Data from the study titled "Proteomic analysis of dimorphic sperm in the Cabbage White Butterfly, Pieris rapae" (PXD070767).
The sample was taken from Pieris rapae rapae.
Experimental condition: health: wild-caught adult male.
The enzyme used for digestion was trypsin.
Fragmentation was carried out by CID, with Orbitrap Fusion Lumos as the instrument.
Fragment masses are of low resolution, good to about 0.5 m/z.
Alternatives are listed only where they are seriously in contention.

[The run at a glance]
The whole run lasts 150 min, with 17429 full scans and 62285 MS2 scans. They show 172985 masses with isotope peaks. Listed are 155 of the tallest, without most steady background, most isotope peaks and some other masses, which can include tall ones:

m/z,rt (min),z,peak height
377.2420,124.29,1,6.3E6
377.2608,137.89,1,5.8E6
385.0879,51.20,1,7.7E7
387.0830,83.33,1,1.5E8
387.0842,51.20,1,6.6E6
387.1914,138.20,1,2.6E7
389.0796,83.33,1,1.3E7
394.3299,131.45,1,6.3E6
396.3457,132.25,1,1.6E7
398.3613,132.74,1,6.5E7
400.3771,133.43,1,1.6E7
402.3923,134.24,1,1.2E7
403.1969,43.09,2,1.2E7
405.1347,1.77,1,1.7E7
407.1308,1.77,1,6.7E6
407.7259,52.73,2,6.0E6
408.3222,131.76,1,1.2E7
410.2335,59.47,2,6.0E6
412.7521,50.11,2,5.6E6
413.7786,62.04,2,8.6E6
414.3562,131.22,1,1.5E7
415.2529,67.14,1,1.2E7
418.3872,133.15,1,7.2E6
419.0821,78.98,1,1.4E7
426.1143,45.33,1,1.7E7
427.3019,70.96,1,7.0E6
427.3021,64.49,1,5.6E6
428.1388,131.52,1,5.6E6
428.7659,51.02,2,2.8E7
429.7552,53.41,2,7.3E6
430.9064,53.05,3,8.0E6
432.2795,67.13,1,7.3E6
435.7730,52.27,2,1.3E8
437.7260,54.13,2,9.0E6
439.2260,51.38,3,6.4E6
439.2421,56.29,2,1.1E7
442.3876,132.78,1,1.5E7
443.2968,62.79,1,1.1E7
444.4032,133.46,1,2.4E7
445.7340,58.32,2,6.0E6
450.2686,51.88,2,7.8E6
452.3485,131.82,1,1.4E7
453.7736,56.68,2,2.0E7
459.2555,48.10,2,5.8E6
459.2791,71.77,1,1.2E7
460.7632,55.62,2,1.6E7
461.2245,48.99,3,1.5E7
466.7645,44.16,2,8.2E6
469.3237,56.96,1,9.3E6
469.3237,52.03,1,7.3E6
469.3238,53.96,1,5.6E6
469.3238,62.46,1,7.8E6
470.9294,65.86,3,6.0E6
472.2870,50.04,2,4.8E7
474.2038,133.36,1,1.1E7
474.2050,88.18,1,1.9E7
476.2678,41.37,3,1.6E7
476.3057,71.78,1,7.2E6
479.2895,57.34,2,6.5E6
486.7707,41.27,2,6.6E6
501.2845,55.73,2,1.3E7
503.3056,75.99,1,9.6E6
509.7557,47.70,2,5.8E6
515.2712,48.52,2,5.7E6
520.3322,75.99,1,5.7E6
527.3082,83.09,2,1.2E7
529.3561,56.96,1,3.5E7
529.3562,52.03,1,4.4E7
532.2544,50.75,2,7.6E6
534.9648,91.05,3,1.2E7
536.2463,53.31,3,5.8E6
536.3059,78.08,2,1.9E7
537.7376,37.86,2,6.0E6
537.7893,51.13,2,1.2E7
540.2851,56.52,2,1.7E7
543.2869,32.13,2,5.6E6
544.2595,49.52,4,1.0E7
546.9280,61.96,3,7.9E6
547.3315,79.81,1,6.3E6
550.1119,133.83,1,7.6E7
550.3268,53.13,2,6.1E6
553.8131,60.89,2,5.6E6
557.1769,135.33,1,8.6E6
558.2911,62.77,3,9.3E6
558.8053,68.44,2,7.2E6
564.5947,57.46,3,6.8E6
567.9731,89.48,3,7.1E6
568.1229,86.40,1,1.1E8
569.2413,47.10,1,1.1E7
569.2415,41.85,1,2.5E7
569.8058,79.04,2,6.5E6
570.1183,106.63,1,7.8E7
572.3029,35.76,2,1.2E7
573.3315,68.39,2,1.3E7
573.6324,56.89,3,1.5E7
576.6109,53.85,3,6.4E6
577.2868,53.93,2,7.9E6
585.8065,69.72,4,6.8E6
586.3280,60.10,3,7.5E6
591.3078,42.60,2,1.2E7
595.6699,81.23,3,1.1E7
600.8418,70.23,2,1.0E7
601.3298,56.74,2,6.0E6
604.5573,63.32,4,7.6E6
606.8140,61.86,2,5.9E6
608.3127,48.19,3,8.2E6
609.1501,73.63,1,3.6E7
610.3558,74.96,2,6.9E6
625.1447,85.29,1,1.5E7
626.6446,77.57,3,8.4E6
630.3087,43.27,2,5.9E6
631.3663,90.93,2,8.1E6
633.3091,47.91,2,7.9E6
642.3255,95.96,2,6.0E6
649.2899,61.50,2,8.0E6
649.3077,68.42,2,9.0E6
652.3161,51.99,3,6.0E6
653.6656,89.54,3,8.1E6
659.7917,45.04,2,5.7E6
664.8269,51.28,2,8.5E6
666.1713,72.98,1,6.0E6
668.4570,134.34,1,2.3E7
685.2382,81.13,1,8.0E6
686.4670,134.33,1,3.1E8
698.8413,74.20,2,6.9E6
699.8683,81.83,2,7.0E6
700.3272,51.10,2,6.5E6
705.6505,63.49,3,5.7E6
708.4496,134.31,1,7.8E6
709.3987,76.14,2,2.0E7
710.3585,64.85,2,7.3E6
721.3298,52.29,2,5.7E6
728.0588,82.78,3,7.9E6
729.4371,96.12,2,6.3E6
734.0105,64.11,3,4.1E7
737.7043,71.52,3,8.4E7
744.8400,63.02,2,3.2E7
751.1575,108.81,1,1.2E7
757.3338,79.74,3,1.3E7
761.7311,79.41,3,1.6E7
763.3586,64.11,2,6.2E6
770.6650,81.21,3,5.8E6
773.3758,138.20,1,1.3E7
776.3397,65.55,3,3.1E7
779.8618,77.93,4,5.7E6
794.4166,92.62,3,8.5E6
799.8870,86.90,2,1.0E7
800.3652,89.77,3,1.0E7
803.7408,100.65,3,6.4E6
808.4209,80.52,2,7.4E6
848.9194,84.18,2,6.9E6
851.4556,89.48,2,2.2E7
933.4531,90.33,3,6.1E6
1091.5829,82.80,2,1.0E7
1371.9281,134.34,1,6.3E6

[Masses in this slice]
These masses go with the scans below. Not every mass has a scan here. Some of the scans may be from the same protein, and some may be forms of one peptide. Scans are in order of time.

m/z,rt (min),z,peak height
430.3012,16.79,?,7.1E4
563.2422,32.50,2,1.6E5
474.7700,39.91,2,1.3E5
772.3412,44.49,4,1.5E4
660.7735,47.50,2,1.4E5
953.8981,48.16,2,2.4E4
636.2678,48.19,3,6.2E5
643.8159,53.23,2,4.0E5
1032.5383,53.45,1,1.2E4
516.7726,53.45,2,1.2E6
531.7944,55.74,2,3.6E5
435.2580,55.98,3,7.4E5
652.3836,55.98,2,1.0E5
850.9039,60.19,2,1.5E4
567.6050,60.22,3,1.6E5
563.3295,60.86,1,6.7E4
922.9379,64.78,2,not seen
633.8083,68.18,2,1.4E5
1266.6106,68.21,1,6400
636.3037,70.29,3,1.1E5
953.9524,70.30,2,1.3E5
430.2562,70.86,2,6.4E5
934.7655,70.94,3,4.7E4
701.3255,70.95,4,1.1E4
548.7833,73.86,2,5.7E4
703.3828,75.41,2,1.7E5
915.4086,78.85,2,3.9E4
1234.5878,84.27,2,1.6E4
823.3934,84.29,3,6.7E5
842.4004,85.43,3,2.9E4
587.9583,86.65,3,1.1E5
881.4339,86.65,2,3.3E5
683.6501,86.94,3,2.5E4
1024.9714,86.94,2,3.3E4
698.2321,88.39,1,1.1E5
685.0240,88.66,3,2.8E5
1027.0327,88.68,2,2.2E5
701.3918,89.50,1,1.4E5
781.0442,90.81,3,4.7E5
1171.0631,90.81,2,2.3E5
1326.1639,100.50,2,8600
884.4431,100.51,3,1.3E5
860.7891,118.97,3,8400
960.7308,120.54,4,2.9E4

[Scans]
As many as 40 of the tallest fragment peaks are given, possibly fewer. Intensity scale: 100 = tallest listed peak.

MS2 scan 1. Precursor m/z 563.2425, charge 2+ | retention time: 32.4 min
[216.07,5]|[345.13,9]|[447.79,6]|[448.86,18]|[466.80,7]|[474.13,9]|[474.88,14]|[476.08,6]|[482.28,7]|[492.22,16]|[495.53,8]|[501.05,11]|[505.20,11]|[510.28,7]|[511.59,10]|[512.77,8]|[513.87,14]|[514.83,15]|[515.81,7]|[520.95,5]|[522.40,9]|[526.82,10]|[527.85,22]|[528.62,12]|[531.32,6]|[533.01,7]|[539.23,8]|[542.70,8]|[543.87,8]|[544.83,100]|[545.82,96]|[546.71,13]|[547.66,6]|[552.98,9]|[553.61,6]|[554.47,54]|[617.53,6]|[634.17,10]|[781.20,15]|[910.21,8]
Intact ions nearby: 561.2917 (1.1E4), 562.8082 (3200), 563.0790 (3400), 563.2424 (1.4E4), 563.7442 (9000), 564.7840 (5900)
Assignment: TNEFEESNR
Chance of being right: 99%
Source protein: Metalloendopeptidase (PIBRA_LOCUS9446, A0A9P0TKE3, Pieris brassicae)
Fragment annotation:
216.07,b2
345.13,b3
474.13,b4-H2O
492.22,b4
505.20,y4
554.47,precursor-H2O^2
634.17,y5
781.20,y6

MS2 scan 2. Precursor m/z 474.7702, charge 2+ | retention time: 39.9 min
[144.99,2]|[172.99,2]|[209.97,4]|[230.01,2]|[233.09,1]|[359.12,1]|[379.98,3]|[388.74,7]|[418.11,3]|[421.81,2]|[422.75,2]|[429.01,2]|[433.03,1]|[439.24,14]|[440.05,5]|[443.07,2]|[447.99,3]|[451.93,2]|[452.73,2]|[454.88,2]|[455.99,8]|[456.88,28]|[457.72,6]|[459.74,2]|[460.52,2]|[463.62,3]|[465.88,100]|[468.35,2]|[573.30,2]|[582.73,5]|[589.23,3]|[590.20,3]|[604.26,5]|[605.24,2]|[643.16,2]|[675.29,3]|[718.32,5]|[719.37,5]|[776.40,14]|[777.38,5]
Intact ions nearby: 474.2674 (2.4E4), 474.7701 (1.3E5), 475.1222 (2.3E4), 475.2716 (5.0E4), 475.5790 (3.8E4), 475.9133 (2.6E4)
Assignment: TATAGSIISK
Chance of being right: 30%
Source protein: Phosphate carrier protein, mitochondrial (PIBRA_LOCUS10688, A0A9P0XDQ7, Pieris brassicae), if the peptide is right
Fragment annotation:
144.99,a2
172.99,b2
388.74,y8^2
465.88,precursor-H2O^2
604.26,y6
605.24,y6+i
675.29,y7
776.40,y8
777.38,y8+i

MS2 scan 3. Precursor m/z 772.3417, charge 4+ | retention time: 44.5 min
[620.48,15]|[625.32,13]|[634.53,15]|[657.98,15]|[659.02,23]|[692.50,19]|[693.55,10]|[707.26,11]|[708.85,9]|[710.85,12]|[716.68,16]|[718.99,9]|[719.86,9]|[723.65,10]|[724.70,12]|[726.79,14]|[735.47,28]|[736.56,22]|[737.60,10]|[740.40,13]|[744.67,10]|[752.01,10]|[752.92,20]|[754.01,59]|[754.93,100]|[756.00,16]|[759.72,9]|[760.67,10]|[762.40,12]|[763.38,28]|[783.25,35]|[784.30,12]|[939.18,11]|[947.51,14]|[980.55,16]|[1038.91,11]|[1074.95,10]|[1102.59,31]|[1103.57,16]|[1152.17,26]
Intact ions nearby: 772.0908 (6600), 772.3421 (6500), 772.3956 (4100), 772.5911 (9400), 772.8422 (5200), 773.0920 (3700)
Assignment: SC[+57.0215]VDLAAHGGGNNDKYSQSGGAGVYC[+57.0215]ANQK at M+1
Chance of being right: 75%
Source protein: WAP domain-containing protein (PIBRA_LOCUS4301, A0A9P0T8Y7, Pieris brassicae), if the peptide is right
Fragment annotation:
620.48,y5
783.25,y6
784.30,y6+i
1102.59,b23^2
1152.17,b24^2

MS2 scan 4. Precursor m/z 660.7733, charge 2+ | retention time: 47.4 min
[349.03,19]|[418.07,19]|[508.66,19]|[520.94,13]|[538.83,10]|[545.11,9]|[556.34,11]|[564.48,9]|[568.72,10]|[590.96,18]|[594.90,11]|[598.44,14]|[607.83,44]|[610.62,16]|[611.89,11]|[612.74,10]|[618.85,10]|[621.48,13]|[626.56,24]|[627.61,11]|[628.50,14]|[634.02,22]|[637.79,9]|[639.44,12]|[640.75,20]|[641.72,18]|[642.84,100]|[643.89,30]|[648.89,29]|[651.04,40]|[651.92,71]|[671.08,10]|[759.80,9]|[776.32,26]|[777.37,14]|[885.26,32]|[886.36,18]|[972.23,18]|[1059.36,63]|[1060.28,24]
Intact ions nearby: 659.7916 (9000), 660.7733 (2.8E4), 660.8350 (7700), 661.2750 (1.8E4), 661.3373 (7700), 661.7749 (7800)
Assignment: TC[+57.0215]SSPEYDFSK
Chance of being right: 90%
Source protein: Metalloendopeptidase (PIBRA_LOCUS9446, A0A9P0TKE3, Pieris brassicae)
Fragment annotation:
349.03,b3
418.07,b4-H2O
651.92,precursor-H2O^2
885.26,y7
886.36,y7+i
972.23,y8
1059.36,y9
1060.28,y9+i

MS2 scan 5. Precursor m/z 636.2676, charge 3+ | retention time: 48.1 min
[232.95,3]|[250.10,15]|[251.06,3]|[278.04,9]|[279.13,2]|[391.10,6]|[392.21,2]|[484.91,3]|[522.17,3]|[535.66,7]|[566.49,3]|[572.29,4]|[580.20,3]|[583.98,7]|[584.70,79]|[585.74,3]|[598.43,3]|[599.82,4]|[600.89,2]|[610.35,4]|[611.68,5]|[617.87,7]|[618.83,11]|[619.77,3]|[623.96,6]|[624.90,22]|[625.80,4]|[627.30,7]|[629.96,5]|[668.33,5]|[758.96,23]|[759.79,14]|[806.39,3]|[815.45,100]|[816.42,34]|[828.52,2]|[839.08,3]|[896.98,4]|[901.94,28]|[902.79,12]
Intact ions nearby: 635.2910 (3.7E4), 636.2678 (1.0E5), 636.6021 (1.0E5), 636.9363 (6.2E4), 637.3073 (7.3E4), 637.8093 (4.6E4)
Assignment: NYINTHYYEEC[+57.0215]GESK
Chance of being right: 90%
Source protein: Metalloendopeptidase (PIBRA_LOCUS9446, A0A9P0TKE3, Pieris brassicae)
Fragment annotation:
250.10,a2
278.04,b2
391.10,b3
392.21,b3+i
580.20,y5
599.82,b9^2
758.96,y12^2
815.45,y13^2
896.98,y14^2

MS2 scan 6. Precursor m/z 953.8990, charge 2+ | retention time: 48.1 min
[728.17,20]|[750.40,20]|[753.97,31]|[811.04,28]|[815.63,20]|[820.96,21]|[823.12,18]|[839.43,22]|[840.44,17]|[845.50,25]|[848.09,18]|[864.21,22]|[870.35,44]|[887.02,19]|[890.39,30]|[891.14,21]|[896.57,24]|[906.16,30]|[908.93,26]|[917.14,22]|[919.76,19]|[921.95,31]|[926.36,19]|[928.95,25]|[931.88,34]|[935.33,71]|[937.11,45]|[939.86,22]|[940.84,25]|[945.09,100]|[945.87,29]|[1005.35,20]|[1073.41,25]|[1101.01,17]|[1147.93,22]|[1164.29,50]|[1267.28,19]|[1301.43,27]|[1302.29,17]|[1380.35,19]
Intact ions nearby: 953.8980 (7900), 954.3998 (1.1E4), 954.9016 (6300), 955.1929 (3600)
Assignment: NYINTHYYEEC[+57.0215]GESK
Chance of being right: 90%
Source protein: Metalloendopeptidase (PIBRA_LOCUS9446, A0A9P0TKE3, Pieris brassicae)
Fragment annotation:
906.16,b7
945.09,precursor-H2O^2
1164.29,y9
1301.43,y10
1302.29,y10+i

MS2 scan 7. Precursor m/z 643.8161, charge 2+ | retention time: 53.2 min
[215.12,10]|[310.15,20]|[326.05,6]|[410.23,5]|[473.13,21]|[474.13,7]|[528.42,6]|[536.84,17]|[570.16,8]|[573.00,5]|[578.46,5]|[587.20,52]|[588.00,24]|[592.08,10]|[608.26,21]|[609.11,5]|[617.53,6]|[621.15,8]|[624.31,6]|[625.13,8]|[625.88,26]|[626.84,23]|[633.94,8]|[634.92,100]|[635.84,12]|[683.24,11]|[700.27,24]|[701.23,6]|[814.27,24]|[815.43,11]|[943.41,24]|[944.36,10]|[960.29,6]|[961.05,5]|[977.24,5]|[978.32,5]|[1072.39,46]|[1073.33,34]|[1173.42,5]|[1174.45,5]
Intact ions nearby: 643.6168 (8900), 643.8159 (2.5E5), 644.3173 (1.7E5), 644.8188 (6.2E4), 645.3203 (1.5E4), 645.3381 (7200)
Assignment: LTEENLNYYK
Chance of being right: 99%
Source protein: Metalloendopeptidase (PIBRA_LOCUS9446, A0A9P0TKE3, Pieris brassicae)
Fragment annotation:
215.12,b2
310.15,y2
326.05,b3-H2O
473.13,y3 or b4
536.84,y8^2
587.20,y4 or b5
634.92,precursor-H2O^2
683.24,b6-NH3 or y5-NH3
700.27,y5 or b6
814.27,b7 or y6
943.41,y7
944.36,y7+i
960.29,b8-NH3
977.24,b8
1072.39,y8
1073.33,y8+i
1173.42,y9

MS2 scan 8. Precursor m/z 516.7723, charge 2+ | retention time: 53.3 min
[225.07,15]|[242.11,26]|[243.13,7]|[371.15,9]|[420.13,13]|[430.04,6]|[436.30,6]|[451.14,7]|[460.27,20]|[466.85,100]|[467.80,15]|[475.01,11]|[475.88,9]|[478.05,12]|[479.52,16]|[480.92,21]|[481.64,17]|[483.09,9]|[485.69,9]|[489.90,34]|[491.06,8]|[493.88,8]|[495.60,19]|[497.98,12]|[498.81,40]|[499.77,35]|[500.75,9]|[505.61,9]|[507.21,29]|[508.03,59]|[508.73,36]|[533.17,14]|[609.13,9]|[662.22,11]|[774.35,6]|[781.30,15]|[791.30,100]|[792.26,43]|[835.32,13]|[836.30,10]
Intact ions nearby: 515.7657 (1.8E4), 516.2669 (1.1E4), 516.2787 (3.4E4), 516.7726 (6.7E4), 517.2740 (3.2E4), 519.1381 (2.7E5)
Assignment: LQEEIC[+57.0215]LK
Chance of being right: 99%
Source protein: Metalloendopeptidase (PIBRA_LOCUS9446, A0A9P0TKE3, Pieris brassicae)
Fragment annotation:
225.07,b2-NH3
242.11,b2 or y2-H2O
371.15,b3
420.13,y3
451.14,y7-H2O^2
460.27,y7^2
483.09,b4-NH3
508.03,precursor-H2O^2
508.73,precursor-NH3^2
533.17,y4
662.22,y5
774.35,y6-NH3
791.30,y6
792.26,y6+i

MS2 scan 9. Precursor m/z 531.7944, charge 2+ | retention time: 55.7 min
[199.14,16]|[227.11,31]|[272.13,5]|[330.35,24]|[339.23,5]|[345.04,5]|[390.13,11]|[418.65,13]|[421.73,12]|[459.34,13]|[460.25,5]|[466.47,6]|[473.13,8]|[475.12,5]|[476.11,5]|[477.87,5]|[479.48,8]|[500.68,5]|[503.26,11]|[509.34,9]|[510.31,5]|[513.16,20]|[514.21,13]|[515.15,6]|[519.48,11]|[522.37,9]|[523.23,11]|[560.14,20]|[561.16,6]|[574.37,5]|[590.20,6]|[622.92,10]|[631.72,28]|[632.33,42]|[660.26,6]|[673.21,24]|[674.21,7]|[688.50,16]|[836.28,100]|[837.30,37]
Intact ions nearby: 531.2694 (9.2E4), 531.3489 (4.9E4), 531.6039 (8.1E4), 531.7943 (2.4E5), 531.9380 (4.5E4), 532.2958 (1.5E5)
Assignment: ILYISNPDK
Chance of being right: 99%
Source protein: Metalloendopeptidase (PIBRA_LOCUS9446, A0A9P0TKE3, Pieris brassicae)
Fragment annotation:
199.14,a2
227.11,b2
390.13,b3
418.65,y7^2
473.13,y4
503.26,b4
560.14,y5
561.16,y5+i
590.20,b5
673.21,y6
674.21,y6+i
836.28,y7
837.30,y7+i

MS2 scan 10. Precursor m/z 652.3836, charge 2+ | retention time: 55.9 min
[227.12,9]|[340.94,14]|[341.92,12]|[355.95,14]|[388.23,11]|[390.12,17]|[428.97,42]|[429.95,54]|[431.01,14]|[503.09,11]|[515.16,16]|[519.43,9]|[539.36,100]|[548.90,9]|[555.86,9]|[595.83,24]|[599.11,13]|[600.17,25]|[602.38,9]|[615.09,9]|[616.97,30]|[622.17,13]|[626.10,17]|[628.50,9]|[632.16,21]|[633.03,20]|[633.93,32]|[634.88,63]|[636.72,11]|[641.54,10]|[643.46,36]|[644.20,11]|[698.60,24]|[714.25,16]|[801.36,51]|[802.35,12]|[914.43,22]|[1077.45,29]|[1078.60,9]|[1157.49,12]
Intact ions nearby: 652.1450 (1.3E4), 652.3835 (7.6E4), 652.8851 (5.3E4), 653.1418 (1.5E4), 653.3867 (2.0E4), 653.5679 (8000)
Relative to scan 9, the neutral mass is about 241.18 Da heavier. Shared peaks include scan 9's b2 and b3. Shifted by that mass, divided by the ion's charge: scan 9's y4 to 714.25 (y6 here), y5 to 801.36 (y7 here), y6 to 914.43 (y8 here), y7 to 1077.45 (y9 here), y7^2 to 539.36 (y9^2 here).
Assignment: ILYISNPDKLK
Chance of being right: 99%
Source protein: Metalloendopeptidase (PIBRA_LOCUS9446, A0A9P0TKE3, Pieris brassicae)
Fragment annotation:
227.12,b2
388.23,y3
390.12,b3
503.09,y4 or b4
539.36,y9^2
595.83,y10^2
600.17,y5
643.46,precursor-H2O^2
714.25,y6
801.36,y7
802.35,y7+i
914.43,y8
1077.45,y9
1078.60,y9+i
1157.49,b10

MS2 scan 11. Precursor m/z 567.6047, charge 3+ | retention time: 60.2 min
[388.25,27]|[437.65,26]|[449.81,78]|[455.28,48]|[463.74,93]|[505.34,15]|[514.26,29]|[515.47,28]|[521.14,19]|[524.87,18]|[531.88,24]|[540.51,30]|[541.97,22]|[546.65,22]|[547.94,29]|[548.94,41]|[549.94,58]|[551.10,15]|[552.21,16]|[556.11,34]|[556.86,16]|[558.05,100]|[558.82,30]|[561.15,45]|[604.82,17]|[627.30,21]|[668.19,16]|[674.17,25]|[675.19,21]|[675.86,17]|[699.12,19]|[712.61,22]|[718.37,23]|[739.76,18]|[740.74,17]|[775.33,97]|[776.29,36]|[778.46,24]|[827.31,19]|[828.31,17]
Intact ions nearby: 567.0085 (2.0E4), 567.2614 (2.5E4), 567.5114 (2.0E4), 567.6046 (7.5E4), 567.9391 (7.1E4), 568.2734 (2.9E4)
Assignment: YDRDNYVTINWNK
Chance of being right: 99%
Source protein: Metalloendopeptidase (PIBRA_LOCUS9446, A0A9P0TKE3, Pieris brassicae)
Fragment annotation:
388.25,y6^2
437.65,y7^2
463.74,b7^2
514.26,b8^2
549.94,b4
551.10,b4+i
561.15,y4
674.17,y5
775.33,y6
776.29,y6+i
827.31,b6

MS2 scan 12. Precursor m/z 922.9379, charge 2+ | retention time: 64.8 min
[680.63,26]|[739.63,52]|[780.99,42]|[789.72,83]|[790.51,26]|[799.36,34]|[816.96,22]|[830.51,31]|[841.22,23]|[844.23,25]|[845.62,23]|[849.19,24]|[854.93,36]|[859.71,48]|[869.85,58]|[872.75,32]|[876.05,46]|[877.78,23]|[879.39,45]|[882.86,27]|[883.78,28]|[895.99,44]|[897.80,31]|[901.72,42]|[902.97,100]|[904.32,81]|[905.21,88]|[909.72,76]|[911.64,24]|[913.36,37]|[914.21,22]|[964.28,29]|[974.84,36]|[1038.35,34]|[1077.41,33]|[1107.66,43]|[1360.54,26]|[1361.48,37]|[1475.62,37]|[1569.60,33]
Assignment: QAAVDPSVLNEC[+57.0215]GLDEK
Chance of being right: 90%
Source protein: Eukaryotic translation initiation factor 2 subunit 1 (PIBRA_LOCUS4365, A0A9P0T743, Pieris brassicae)
Fragment annotation:
680.63,y12^2
964.28,y8
1077.41,y9
1360.54,y12
1475.62,y13
1569.60,b15

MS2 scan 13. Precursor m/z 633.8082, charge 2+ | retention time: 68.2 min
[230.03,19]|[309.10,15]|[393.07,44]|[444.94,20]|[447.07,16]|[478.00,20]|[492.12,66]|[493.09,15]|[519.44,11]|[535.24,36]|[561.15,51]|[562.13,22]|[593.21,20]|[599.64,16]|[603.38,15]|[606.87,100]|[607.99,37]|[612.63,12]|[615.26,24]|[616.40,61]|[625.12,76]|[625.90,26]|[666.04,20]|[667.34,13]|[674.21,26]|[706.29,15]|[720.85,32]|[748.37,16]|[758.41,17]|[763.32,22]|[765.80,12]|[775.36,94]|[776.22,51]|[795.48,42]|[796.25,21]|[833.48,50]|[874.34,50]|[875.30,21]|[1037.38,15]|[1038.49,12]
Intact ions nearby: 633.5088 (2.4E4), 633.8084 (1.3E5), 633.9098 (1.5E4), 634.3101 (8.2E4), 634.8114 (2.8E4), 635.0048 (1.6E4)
Relative to scan 11, this peptide measures about 434.19 Da lighter. Shared peaks include that scan's y4, y5 and y6. Moved by the same mass: that scan's b6 to 393.07 (b3 here).
Assignment: DNYVTINWNK
Chance of being right: 99%
Source protein: Metalloendopeptidase (PIBRA_LOCUS9446, A0A9P0TKE3, Pieris brassicae)
Fragment annotation:
230.03,b2
393.07,b3
447.07,y3
492.12,b4
493.09,b4+i
519.44,y8^2
561.15,y4
562.13,y4+i
593.21,b5
625.12,precursor-H2O^2
674.21,y5
706.29,b6
775.36,y6
776.22,y6+i
874.34,y7
875.30,y7+i
1037.38,y8
1038.49,y8+i

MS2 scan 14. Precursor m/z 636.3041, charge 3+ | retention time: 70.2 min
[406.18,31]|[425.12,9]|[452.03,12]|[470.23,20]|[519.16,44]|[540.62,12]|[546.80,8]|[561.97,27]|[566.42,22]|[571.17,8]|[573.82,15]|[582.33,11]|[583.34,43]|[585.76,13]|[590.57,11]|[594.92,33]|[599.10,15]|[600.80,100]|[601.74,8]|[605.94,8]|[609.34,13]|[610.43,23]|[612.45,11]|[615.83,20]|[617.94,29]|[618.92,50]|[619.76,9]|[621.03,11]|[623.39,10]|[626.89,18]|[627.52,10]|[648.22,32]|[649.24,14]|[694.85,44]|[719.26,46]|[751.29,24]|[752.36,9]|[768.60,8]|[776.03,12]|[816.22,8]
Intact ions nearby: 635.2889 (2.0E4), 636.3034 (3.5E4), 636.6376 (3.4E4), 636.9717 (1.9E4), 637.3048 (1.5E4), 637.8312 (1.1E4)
Assignment: LAATISNIC[+57.0215]DEAEIC[+57.0215]AR
Chance of being right: 99%
Source protein: Radial spoke head protein 9 homolog (PMACD_LOCUS15884, A0A821XVV9, Pieris macdunnoughi)
Fragment annotation:
406.18,y3
470.23,b5
519.16,y4
585.76,b11-H2O^2
594.92,b11^2
618.92,y10^2
648.22,y5
649.24,y5+i
694.85,b13^2
719.26,y6
751.29,b14^2
776.03,y13^2

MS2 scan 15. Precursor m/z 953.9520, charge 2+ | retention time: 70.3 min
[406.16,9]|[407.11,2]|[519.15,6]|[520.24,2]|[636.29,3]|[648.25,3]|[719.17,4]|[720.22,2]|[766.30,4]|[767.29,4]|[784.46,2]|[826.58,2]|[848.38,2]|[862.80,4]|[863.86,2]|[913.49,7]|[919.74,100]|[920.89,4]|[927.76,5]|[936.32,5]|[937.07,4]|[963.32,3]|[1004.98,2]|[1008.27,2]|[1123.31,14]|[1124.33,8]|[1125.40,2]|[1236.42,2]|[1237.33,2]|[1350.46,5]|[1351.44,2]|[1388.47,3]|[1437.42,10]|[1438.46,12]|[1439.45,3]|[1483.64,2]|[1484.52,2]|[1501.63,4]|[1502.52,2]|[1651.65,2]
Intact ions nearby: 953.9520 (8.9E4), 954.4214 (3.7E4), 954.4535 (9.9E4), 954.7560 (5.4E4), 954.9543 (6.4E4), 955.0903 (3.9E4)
Same neutral mass as scan 14, in a different charge state and at about the same time. The peaks in common include scan 14's y3, y4 and y5.
Assignment: LAATISNIC[+57.0215]DEAEIC[+57.0215]AR
Chance of being right: 99%
Source protein: Radial spoke head protein 9 homolog (PMACD_LOCUS15884, A0A821XVV9, Pieris macdunnoughi)
Fragment annotation:
406.16,y3
407.11,y3+i
519.15,y4
520.24,y4+i
648.25,y5
766.30,b8-H2O
767.29,b8-NH3
784.46,b8
848.38,y7
963.32,y8
1123.31,y9
1124.33,y9+i
1236.42,y10
1237.33,y10+i
1350.46,y11
1351.44,y11+i
1388.47,b13
1437.42,y12
1483.64,b14-H2O
1501.63,b14
1502.52,b14+i
1651.65,y14

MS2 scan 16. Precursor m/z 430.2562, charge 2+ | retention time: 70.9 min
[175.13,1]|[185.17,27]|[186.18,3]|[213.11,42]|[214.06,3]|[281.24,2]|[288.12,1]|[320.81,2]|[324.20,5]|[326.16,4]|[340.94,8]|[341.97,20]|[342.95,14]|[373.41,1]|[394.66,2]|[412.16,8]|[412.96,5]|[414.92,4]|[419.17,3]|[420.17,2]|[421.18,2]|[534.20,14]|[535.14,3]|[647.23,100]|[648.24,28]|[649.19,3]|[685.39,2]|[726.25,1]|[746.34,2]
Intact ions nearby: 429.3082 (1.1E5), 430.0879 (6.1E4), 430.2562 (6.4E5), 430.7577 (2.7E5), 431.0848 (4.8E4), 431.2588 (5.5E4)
Assignment: LVIDMIR
Chance of being right: 99%
Source protein: Metalloendopeptidase (PIBRA_LOCUS9446, A0A9P0TKE3, Pieris brassicae)
Fragment annotation:
175.13,y1
185.17,a2
213.11,b2
288.12,y2
324.20,y5^2
326.16,b3
419.17,y3
534.20,y4
535.14,y4+i
647.23,y5
648.24,y5+i
685.39,b6

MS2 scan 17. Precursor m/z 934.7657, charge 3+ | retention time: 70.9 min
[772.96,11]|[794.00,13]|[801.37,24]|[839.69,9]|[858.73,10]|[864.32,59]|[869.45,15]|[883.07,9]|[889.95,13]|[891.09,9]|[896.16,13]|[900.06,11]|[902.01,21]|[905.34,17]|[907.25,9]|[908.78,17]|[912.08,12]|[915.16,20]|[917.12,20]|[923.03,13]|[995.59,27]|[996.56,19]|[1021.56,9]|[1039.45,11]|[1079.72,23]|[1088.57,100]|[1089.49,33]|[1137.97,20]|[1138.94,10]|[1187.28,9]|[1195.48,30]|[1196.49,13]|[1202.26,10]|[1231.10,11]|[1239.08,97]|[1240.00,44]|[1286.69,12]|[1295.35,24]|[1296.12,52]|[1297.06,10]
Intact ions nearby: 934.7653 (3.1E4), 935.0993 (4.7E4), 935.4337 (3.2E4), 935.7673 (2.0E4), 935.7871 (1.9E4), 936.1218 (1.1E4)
Assignment: VLISDVGETC[+57.0215]AQNINGMNLDHDVC[+57.0215]K
Chance of being right: 90%
Source protein: Uncharacterized protein (PMACD_LOCUS6045, A0A821RHB0, Pieris macdunnoughi)
Fragment annotation:
864.32,y23^3
902.01,b17^2 or y24^3
995.59,y17^2
1088.57,y19^2
1137.97,y20^2
1195.48,y21^2
1239.08,y22^2

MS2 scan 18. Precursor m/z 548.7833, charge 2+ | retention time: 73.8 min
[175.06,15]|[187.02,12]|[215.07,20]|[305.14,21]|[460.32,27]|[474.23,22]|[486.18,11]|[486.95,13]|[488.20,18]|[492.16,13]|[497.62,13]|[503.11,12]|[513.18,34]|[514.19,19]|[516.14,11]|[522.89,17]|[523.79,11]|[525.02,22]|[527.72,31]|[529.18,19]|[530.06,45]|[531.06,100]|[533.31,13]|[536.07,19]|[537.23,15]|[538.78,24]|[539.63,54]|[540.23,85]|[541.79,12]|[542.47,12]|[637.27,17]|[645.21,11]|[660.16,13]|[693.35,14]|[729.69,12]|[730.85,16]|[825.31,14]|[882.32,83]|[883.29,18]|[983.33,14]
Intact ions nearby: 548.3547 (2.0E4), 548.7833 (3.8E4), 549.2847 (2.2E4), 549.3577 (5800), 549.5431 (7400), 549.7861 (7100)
Assignment: LTGGMYWLR
Chance of being right: 99%
Source protein: Mitochondrial processing peptidase beta subunit (PMACD_LOCUS191, A0A821L0M2, Pieris macdunnoughi)
Fragment annotation:
175.06,y1
187.02,a2
215.07,b2
474.23,y3
492.16,y8^2
539.63,precursor-H2O^2
637.27,y4
825.31,y6
882.32,y7
883.29,y7+i
983.33,y8

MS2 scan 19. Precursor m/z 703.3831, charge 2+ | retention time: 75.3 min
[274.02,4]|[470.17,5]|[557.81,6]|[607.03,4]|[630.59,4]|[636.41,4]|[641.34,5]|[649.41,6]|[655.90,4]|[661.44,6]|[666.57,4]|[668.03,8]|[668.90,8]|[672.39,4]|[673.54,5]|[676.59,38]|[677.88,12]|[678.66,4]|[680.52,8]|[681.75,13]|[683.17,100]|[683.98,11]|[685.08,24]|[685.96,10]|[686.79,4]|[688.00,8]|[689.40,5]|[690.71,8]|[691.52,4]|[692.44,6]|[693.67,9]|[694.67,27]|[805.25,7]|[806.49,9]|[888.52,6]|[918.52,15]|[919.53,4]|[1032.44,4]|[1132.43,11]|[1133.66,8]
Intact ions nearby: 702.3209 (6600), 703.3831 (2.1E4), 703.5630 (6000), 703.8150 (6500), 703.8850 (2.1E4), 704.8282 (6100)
Assignment: LC[+57.0215]TIITDSELIK
Chance of being right: 90%
Source protein: Mitochondrial processing peptidase beta subunit (PMACD_LOCUS191, A0A821L0M2, Pieris macdunnoughi)
Fragment annotation:
274.02,b2
470.17,b4-H2O
805.25,y7
918.52,y8
919.53,y8+i
1132.43,y10

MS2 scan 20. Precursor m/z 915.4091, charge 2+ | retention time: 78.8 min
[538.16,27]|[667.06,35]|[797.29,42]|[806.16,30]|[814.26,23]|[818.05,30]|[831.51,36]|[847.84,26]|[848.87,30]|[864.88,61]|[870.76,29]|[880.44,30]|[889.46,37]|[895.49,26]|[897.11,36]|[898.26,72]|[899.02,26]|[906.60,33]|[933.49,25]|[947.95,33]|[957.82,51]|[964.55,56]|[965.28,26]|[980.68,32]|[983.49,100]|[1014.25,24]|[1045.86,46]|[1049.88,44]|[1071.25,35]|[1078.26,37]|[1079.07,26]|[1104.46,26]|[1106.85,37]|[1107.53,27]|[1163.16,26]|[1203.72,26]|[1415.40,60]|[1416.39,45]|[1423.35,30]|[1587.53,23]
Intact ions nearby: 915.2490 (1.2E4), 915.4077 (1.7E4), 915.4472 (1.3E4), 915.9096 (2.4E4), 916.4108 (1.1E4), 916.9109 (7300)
Assignment: SDLVTNEC[+57.0215]LMEMYPK
Chance of being right: 90%
Source protein: Uncharacterized protein (PMACD_LOCUS6045, A0A821RHB0, Pieris macdunnoughi)
Fragment annotation:
538.16,y4
667.06,y5
814.26,y13^2
906.60,precursor-H2O^2
1014.25,b9-H2O
1071.25,y8
1163.16,b10
1415.40,y11
1416.39,y11+i
1423.35,b12

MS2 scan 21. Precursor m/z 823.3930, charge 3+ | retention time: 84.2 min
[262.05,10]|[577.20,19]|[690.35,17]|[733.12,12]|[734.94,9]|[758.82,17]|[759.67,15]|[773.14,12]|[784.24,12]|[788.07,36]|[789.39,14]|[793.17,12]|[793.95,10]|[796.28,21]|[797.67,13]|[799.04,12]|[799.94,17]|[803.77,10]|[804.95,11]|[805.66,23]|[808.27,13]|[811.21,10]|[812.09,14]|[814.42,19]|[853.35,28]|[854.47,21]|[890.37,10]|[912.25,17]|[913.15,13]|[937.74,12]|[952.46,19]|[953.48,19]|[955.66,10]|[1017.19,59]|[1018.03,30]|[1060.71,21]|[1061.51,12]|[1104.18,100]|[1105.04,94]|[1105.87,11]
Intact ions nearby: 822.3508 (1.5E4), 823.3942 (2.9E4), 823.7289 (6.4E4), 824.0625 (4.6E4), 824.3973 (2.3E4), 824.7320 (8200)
Assignment: TC[+57.0215]SSPEYDFSKDVVYLPIGYK
Chance of being right: 90%
Source protein: Metalloendopeptidase (PIBRA_LOCUS9446, A0A9P0TKE3, Pieris brassicae)
Fragment annotation:
262.05,b2
577.20,y5
690.35,y6
758.82,b13^2
808.27,b14^2
853.35,y7
890.37,b15^2
912.25,a8
952.46,y8
1017.19,y17^2
1060.71,y18^2
1104.18,y19^2

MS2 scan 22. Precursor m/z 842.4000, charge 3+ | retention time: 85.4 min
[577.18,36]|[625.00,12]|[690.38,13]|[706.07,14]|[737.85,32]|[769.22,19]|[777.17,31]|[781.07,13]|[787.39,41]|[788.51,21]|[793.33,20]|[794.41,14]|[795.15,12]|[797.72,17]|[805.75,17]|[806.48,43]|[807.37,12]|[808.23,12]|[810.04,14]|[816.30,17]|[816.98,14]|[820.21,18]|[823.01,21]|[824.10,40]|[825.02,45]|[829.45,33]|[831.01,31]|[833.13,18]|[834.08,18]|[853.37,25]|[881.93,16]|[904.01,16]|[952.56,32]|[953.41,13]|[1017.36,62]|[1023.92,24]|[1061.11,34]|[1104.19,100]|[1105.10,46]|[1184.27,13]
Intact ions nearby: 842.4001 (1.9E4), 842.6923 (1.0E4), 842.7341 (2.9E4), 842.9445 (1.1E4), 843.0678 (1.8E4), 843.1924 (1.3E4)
Compared with scan 21, the neutral mass is about 57.02 Da heavier. The peaks in common include scan 21's y5, y6, y7, y8, y17^2 and y19^2. Moved by the same mass, divided by the ion's charge: scan 21's b13^2 to 787.39.
Assignment: [+57.0215]-TC[+57.0215]SSPEYDFSKDVVYLPIGYK
Chance of being right: 85%
Source protein: Metalloendopeptidase (PIBRA_LOCUS9446, A0A9P0TKE3, Pieris brassicae)
Fragment annotation:
577.18,y5
690.38,y6
737.85,b12^2
787.39,b13^2
853.37,y7
904.01,y15^2
952.56,y8
953.41,y8+i
1017.36,y17^2
1023.92,b17^2
1104.19,y19^2
1184.27,y20^2

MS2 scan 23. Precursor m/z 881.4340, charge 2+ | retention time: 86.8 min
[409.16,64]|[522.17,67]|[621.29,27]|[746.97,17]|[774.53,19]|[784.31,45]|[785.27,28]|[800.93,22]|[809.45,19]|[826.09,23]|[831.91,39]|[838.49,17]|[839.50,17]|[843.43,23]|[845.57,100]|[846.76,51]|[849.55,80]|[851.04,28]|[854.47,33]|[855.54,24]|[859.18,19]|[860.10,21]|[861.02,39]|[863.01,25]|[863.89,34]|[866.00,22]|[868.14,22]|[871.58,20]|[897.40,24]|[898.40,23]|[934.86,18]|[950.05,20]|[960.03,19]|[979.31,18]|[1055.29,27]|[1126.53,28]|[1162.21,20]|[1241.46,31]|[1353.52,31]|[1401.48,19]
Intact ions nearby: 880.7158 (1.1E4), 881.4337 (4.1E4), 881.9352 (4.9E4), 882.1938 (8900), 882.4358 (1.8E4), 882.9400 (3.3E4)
Assignment: VFNDC[+57.0215]TQLYVISFR
Chance of being right: 99%
Source protein: Uncharacterized protein (PMACD_LOCUS6045, A0A821RHB0, Pieris macdunnoughi)
Fragment annotation:
409.16,y3
522.17,y4
621.29,y5
784.31,y6
785.27,y6+i
831.91,y13^2
897.40,y7
1126.53,y9
1353.52,b11
1401.48,y11

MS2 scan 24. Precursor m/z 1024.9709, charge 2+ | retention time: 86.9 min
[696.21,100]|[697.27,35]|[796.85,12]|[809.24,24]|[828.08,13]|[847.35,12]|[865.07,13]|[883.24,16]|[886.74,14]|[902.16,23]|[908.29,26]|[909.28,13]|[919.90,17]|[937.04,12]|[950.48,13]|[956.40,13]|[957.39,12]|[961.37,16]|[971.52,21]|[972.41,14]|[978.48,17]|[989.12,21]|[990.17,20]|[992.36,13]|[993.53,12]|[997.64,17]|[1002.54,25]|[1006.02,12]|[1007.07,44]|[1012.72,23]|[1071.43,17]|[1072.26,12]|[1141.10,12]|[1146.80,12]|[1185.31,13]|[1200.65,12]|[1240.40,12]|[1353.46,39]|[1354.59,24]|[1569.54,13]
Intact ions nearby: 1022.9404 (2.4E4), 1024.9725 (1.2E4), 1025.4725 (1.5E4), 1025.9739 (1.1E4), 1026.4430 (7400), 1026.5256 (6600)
Against scan 23, this peptide measures about 287.07 Da heavier. The peaks in common include that scan's b11. Moved by the same mass: scan 23's y3 to 696.21 (y6 here), y4 to 809.24 (y7 here), y5 to 908.29 (y8 here), y6 to 1071.43 (y9 here).
Assignment: VFNDC[+57.0215]TQLYVISFRDGD
Chance of being right: 90%
Source protein: Uncharacterized protein (PMACD_LOCUS6045, A0A821RHB0, Pieris macdunnoughi)
Fragment annotation:
696.21,y6
697.27,y6+i
809.24,y7
908.29,y8
909.28,y8+i
961.37,b8-NH3
1071.43,y9
1072.26,y9+i
1240.40,b10
1353.46,b11
1354.59,b11+i
1569.54,b13-H2O

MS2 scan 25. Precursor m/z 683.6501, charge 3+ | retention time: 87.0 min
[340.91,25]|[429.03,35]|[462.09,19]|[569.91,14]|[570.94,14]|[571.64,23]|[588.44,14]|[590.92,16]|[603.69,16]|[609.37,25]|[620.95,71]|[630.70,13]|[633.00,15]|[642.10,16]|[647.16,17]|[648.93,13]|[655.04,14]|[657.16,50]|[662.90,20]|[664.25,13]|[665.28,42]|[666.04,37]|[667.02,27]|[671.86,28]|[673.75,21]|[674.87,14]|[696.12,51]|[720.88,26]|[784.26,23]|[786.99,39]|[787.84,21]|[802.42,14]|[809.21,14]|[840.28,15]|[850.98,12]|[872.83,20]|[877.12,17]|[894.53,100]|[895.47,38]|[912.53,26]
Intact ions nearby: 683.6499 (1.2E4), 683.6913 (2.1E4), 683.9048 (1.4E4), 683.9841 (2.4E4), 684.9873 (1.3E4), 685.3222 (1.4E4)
Assignment: VFNDC[+57.0215]TQLYVISFRDGD
Chance of being right: 90%
Source protein: Uncharacterized protein (PMACD_LOCUS6045, A0A821RHB0, Pieris macdunnoughi)
Fragment annotation:
462.09,y4
609.37,y5
620.95,b10^2
657.16,y11^2
696.12,y6
720.88,b12^2
809.21,y7
872.83,b14^2

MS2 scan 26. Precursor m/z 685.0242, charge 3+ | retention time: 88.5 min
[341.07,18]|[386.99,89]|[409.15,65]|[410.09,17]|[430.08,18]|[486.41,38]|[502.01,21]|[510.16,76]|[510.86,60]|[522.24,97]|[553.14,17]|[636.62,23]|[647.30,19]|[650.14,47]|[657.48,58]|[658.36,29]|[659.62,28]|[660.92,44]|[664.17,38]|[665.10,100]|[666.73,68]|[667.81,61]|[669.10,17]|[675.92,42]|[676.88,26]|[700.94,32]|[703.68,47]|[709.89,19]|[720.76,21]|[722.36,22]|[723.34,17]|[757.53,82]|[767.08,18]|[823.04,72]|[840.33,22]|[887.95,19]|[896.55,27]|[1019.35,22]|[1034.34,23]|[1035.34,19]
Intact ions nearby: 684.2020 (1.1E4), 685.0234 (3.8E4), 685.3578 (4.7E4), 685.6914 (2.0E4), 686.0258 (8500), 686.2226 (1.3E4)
Assignment: FLSQNIDSEPSLSILYAR
Chance of being right: 90%
Source protein: a variant or close relative of Uncharacterized protein (PMACD_LOCUS6045, A0A821RHB0, Pieris macdunnoughi)
Fragment annotation:
409.15,y3
410.09,y3+i
510.16,y9^2
522.24,y4
657.48,b12-H2O^2
666.73,b12^2
675.92,y12^2
700.94,b13-H2O^2
709.89,b13^2
722.36,y6
757.53,b14-H2O^2
823.04,b15^2
887.95,y16-H2O^2
1034.34,b9
1035.34,b9+i

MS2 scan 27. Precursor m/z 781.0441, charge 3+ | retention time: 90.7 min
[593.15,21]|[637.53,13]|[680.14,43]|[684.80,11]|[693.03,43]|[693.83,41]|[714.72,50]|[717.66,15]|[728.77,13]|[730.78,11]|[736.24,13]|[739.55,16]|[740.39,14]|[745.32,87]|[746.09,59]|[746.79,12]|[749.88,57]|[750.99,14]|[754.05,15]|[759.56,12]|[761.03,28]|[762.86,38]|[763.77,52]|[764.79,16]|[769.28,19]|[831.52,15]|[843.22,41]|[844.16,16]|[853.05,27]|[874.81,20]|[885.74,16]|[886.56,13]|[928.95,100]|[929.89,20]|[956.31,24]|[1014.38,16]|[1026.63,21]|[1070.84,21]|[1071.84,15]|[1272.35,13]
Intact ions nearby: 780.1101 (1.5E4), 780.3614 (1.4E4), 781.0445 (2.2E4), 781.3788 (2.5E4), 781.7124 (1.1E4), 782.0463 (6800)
Assignment: TVLTDADIETVNIIYSEEC[+57.0215]R
Chance of being right: 90%
Source protein: Metalloendopeptidase (PIBRA_LOCUS9446, A0A9P0TKE3, Pieris brassicae)
Fragment annotation:
593.15,y4
680.14,y5
749.88,b14^2
831.52,b15^2
843.22,y6
844.16,y6+i
874.81,b16^2
956.31,y7
1014.38,y17^2
1070.84,y18^2

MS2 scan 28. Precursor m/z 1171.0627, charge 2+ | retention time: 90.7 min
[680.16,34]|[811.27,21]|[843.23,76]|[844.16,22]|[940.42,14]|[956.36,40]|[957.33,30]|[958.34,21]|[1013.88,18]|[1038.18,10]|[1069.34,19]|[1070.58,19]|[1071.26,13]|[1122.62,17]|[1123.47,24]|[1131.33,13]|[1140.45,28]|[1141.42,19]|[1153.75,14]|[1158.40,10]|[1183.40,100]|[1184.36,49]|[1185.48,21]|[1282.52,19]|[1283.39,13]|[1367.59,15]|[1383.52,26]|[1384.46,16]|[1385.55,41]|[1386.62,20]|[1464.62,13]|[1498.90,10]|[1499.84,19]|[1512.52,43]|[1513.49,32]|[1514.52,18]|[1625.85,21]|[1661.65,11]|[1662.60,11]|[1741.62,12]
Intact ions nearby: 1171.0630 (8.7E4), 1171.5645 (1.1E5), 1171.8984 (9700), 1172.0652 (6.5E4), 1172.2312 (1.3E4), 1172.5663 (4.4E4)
Same neutral mass as scan 27, in a different charge state and at about the same time. The peaks in common include that scan's y5, y6 and y7.
Assignment: TVLTDADIETVNIIYSEEC[+57.0215]R
Chance of being right: 99%
Source protein: Metalloendopeptidase (PIBRA_LOCUS9446, A0A9P0TKE3, Pieris brassicae)
Fragment annotation:
680.16,y5
811.27,b8-H2O
843.23,y6
844.16,y6+i
940.42,b9-H2O
956.36,y7
957.33,y7+i
958.34,b9
1069.34,y8
1140.45,b11-H2O
1141.42,b11-H2O+i
1158.40,b11
1183.40,y9
1184.36,y9+i
1282.52,y10
1283.39,y10+i
1367.59,b13-H2O
1383.52,y11
1384.46,y11+i
1385.55,b13
1386.62,b13+i
1512.52,y12
1513.49,y12+i
1661.65,b15
1662.60,b15+i

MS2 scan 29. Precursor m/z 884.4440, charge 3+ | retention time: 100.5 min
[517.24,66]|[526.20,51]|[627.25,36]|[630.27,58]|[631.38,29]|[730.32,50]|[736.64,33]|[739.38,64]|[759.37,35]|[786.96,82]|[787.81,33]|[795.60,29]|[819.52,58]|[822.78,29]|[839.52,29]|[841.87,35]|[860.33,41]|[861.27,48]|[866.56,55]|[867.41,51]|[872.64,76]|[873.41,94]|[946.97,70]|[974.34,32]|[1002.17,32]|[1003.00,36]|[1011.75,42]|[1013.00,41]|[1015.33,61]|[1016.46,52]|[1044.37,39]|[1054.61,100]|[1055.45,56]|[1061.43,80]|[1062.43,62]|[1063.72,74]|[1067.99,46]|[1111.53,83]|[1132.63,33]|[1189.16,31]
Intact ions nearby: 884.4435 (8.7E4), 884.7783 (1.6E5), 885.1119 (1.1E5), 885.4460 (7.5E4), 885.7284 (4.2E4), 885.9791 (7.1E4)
Assignment: ALDLLTDC[+57.0215]IFNNSLSNTEIEIQK
Chance of being right: 90%
Source protein: Mitochondrial processing peptidase beta subunit (PMACD_LOCUS191, A0A821L0M2, Pieris macdunnoughi)
Fragment annotation:
517.24,y4
526.20,b5
627.25,b6
630.27,y5
739.38,b13^2
759.37,y6
795.60,b14^2
839.52,b15^2
860.33,y7
946.97,b17^2
974.34,y8
1015.33,b9
1061.43,y9
1062.43,y9+i
1063.72,y18^2
1067.99,b19^2
1132.63,b20^2
1189.16,b21^2

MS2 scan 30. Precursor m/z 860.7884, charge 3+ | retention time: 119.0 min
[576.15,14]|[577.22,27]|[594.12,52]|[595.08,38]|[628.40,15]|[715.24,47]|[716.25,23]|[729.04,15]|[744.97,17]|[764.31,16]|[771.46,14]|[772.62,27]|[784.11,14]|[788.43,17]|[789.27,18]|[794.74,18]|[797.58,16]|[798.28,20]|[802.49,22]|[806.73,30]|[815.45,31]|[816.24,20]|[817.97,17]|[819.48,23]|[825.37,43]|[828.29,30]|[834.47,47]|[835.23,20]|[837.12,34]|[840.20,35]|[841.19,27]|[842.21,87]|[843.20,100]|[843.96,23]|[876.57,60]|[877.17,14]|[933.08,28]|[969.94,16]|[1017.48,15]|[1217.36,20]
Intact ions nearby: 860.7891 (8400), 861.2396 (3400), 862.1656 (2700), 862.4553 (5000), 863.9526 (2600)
Assignment: TGVYLAASASAEFIADIALSPLEAAK at M+1
Chance of being right: 60%
Source protein: Phosphate carrier protein, mitochondrial (PIBRA_LOCUS10688, A0A9P0XDQ7, Pieris brassicae), if the peptide is right
Fragment annotation:
577.22,a6
628.40,y6
715.24,y7
716.25,y7+i
784.11,b16^2
794.74,y15^2
828.29,y8
834.47,b9
876.57,b18^2
933.08,b19^2
1217.36,b25^2

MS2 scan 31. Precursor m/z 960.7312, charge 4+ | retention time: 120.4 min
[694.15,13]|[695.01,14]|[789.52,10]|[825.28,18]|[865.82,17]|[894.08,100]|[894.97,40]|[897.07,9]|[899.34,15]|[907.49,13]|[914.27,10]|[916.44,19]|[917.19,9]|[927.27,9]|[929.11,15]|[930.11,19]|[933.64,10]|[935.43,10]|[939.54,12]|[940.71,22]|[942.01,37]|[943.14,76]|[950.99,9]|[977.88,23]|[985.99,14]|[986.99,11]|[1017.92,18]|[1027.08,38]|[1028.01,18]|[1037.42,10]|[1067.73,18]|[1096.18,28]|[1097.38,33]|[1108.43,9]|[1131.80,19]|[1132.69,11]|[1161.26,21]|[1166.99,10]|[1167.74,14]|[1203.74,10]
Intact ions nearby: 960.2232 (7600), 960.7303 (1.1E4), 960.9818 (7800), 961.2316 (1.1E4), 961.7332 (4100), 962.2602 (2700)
Assignment: DQC[+57.0215]TKGEQLVVTFAAGYIAGVFC[+57.0215]AIVSHPADTVVSK at M+1
Chance of being right: 80%
Not ruled out: DQC[+57.0215]TKGEQ[+0.9840]LVVTFAAGYIAGVFC[+57.0215]AIVSHPADTVVSK [5%]; DQ[+0.9840]C[+57.0215]TKGEQLVVTFAAGYIAGVFC[+57.0215]AIVSHPADTVVSK [5%]
The extra dalton could be deamidation or an isotope peak.
Source protein: Phosphate carrier protein, mitochondrial (PIBRA_LOCUS10688, A0A9P0XDQ7, Pieris brassicae)
Fragment annotation (first sequence):
789.52,b14^2
894.08,y17^2 or y26^3
985.99,y19^2
1027.08,b19^2
1067.73,y20^2
1096.18,y21^2 or b21-H2O^2
1131.80,y22^2

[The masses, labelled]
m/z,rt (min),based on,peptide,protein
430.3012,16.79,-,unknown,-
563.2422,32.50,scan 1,TNEFEESNR,Metalloendopeptidase (A0A9P0TKE3)
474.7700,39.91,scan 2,TATAGSIISK (only a guess),"Phosphate carrier protein, mitochondrial (A0A9P0XDQ7), if the peptide is right"
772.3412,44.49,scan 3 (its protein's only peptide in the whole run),SC[+57.0215]VDLAAHGGGNNDKYSQSGGAGVYC[+57.0215]ANQK at M+1 (uncertain),"WAP domain-containing protein (A0A9P0T8Y7), if the peptide is right (rests on one peptide)"
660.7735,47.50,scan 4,TC[+57.0215]SSPEYDFSK,Metalloendopeptidase (A0A9P0TKE3)
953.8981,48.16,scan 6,NYINTHYYEEC[+57.0215]GESK,Metalloendopeptidase (A0A9P0TKE3)
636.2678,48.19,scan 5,NYINTHYYEEC[+57.0215]GESK,Metalloendopeptidase (A0A9P0TKE3)
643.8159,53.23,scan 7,LTEENLNYYK,Metalloendopeptidase (A0A9P0TKE3)
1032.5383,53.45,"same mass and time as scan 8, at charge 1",LQEEIC[+57.0215]LK,Metalloendopeptidase (A0A9P0TKE3)
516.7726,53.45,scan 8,LQEEIC[+57.0215]LK,Metalloendopeptidase (A0A9P0TKE3)
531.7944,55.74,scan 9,ILYISNPDK,Metalloendopeptidase (A0A9P0TKE3)
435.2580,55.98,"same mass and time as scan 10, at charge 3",ILYISNPDKLK,Metalloendopeptidase (A0A9P0TKE3)
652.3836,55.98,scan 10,ILYISNPDKLK,Metalloendopeptidase (A0A9P0TKE3)
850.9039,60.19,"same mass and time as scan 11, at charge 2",YDRDNYVTINWNK,Metalloendopeptidase (A0A9P0TKE3)
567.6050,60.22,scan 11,YDRDNYVTINWNK,Metalloendopeptidase (A0A9P0TKE3)
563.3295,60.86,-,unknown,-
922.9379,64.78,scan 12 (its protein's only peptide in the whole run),QAAVDPSVLNEC[+57.0215]GLDEK,Eukaryotic translation initiation factor 2 subunit 1 (A0A9P0T743) (rests on one peptide)
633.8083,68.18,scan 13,DNYVTINWNK,Metalloendopeptidase (A0A9P0TKE3)
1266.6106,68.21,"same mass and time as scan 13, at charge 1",DNYVTINWNK,Metalloendopeptidase (A0A9P0TKE3)
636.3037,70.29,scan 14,LAATISNIC[+57.0215]DEAEIC[+57.0215]AR,Radial spoke head protein 9 homolog (A0A821XVV9)
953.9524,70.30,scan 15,LAATISNIC[+57.0215]DEAEIC[+57.0215]AR,Radial spoke head protein 9 homolog (A0A821XVV9)
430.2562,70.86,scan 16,LVIDMIR,Metalloendopeptidase (A0A9P0TKE3)
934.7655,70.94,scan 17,VLISDVGETC[+57.0215]AQNINGMNLDHDVC[+57.0215]K,Uncharacterized protein (A0A821RHB0)
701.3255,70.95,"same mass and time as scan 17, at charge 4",VLISDVGETC[+57.0215]AQNINGMNLDHDVC[+57.0215]K,Uncharacterized protein (A0A821RHB0)
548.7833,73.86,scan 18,LTGGMYWLR,Mitochondrial processing peptidase beta subunit (A0A821L0M2)
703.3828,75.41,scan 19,LC[+57.0215]TIITDSELIK,Mitochondrial processing peptidase beta subunit (A0A821L0M2)
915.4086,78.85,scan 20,SDLVTNEC[+57.0215]LMEMYPK,Uncharacterized protein (A0A821RHB0)
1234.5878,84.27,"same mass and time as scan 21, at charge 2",TC[+57.0215]SSPEYDFSKDVVYLPIGYK,Metalloendopeptidase (A0A9P0TKE3)
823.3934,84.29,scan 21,TC[+57.0215]SSPEYDFSKDVVYLPIGYK,Metalloendopeptidase (A0A9P0TKE3)
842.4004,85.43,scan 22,[+57.0215]-TC[+57.0215]SSPEYDFSKDVVYLPIGYK,Metalloendopeptidase (A0A9P0TKE3)
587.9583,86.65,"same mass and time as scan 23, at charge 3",VFNDC[+57.0215]TQLYVISFR,Uncharacterized protein (A0A821RHB0)
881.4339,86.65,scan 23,VFNDC[+57.0215]TQLYVISFR,Uncharacterized protein (A0A821RHB0)
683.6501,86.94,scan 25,VFNDC[+57.0215]TQLYVISFRDGD,Uncharacterized protein (A0A821RHB0)
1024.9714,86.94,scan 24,VFNDC[+57.0215]TQLYVISFRDGD,Uncharacterized protein (A0A821RHB0)
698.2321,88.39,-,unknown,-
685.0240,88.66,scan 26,FLSQNIDSEPSLSILYAR,a variant or close relative of Uncharacterized protein (A0A821RHB0)
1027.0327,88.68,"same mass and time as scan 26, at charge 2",FLSQNIDSEPSLSILYAR,a variant or close relative of Uncharacterized protein (A0A821RHB0)
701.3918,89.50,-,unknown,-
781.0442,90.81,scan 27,TVLTDADIETVNIIYSEEC[+57.0215]R,Metalloendopeptidase (A0A9P0TKE3)
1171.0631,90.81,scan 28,TVLTDADIETVNIIYSEEC[+57.0215]R,Metalloendopeptidase (A0A9P0TKE3)
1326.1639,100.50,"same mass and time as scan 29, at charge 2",ALDLLTDC[+57.0215]IFNNSLSNTEIEIQK,Mitochondrial processing peptidase beta subunit (A0A821L0M2)
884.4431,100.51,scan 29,ALDLLTDC[+57.0215]IFNNSLSNTEIEIQK,Mitochondrial processing peptidase beta subunit (A0A821L0M2)
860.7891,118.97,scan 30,TGVYLAASASAEFIADIALSPLEAAK at M+1 (uncertain),"Phosphate carrier protein, mitochondrial (A0A9P0XDQ7), if the peptide is right"
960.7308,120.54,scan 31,DQC[+57.0215]TKGEQLVVTFAAGYIAGVFC[+57.0215]AIVSHPADTVVSK at M+1 (uncertain),"Phosphate carrier protein, mitochondrial (A0A9P0XDQ7)"

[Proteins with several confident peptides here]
- Scans 1, 4, 5, 6, 7, 8, 9, 10, 11, 13, 16, 21, 22, 27 and 28: 12 peptides of Metalloendopeptidase (PIBRA_LOCUS9446, A0A9P0TKE3, Pieris brassicae). These scans cover residues 228-235, 249-280, 290-296, 315-323, 333-347, 359-368, 478-490 and 555-574 of its 584 residues.
- Scans 17, 20, 23, 24, 25 and 26: 5 peptides of Uncharacterized protein (PMACD_LOCUS6045, A0A821RHB0, Pieris macdunnoughi) or of its close relatives.
- Scans 18, 19 and 29: 3 peptides of Mitochondrial processing peptidase beta subunit (PMACD_LOCUS191, A0A821L0M2, Pieris macdunnoughi). These scans cover residues 133-155, 363-374 and 455-463 of its 464 residues.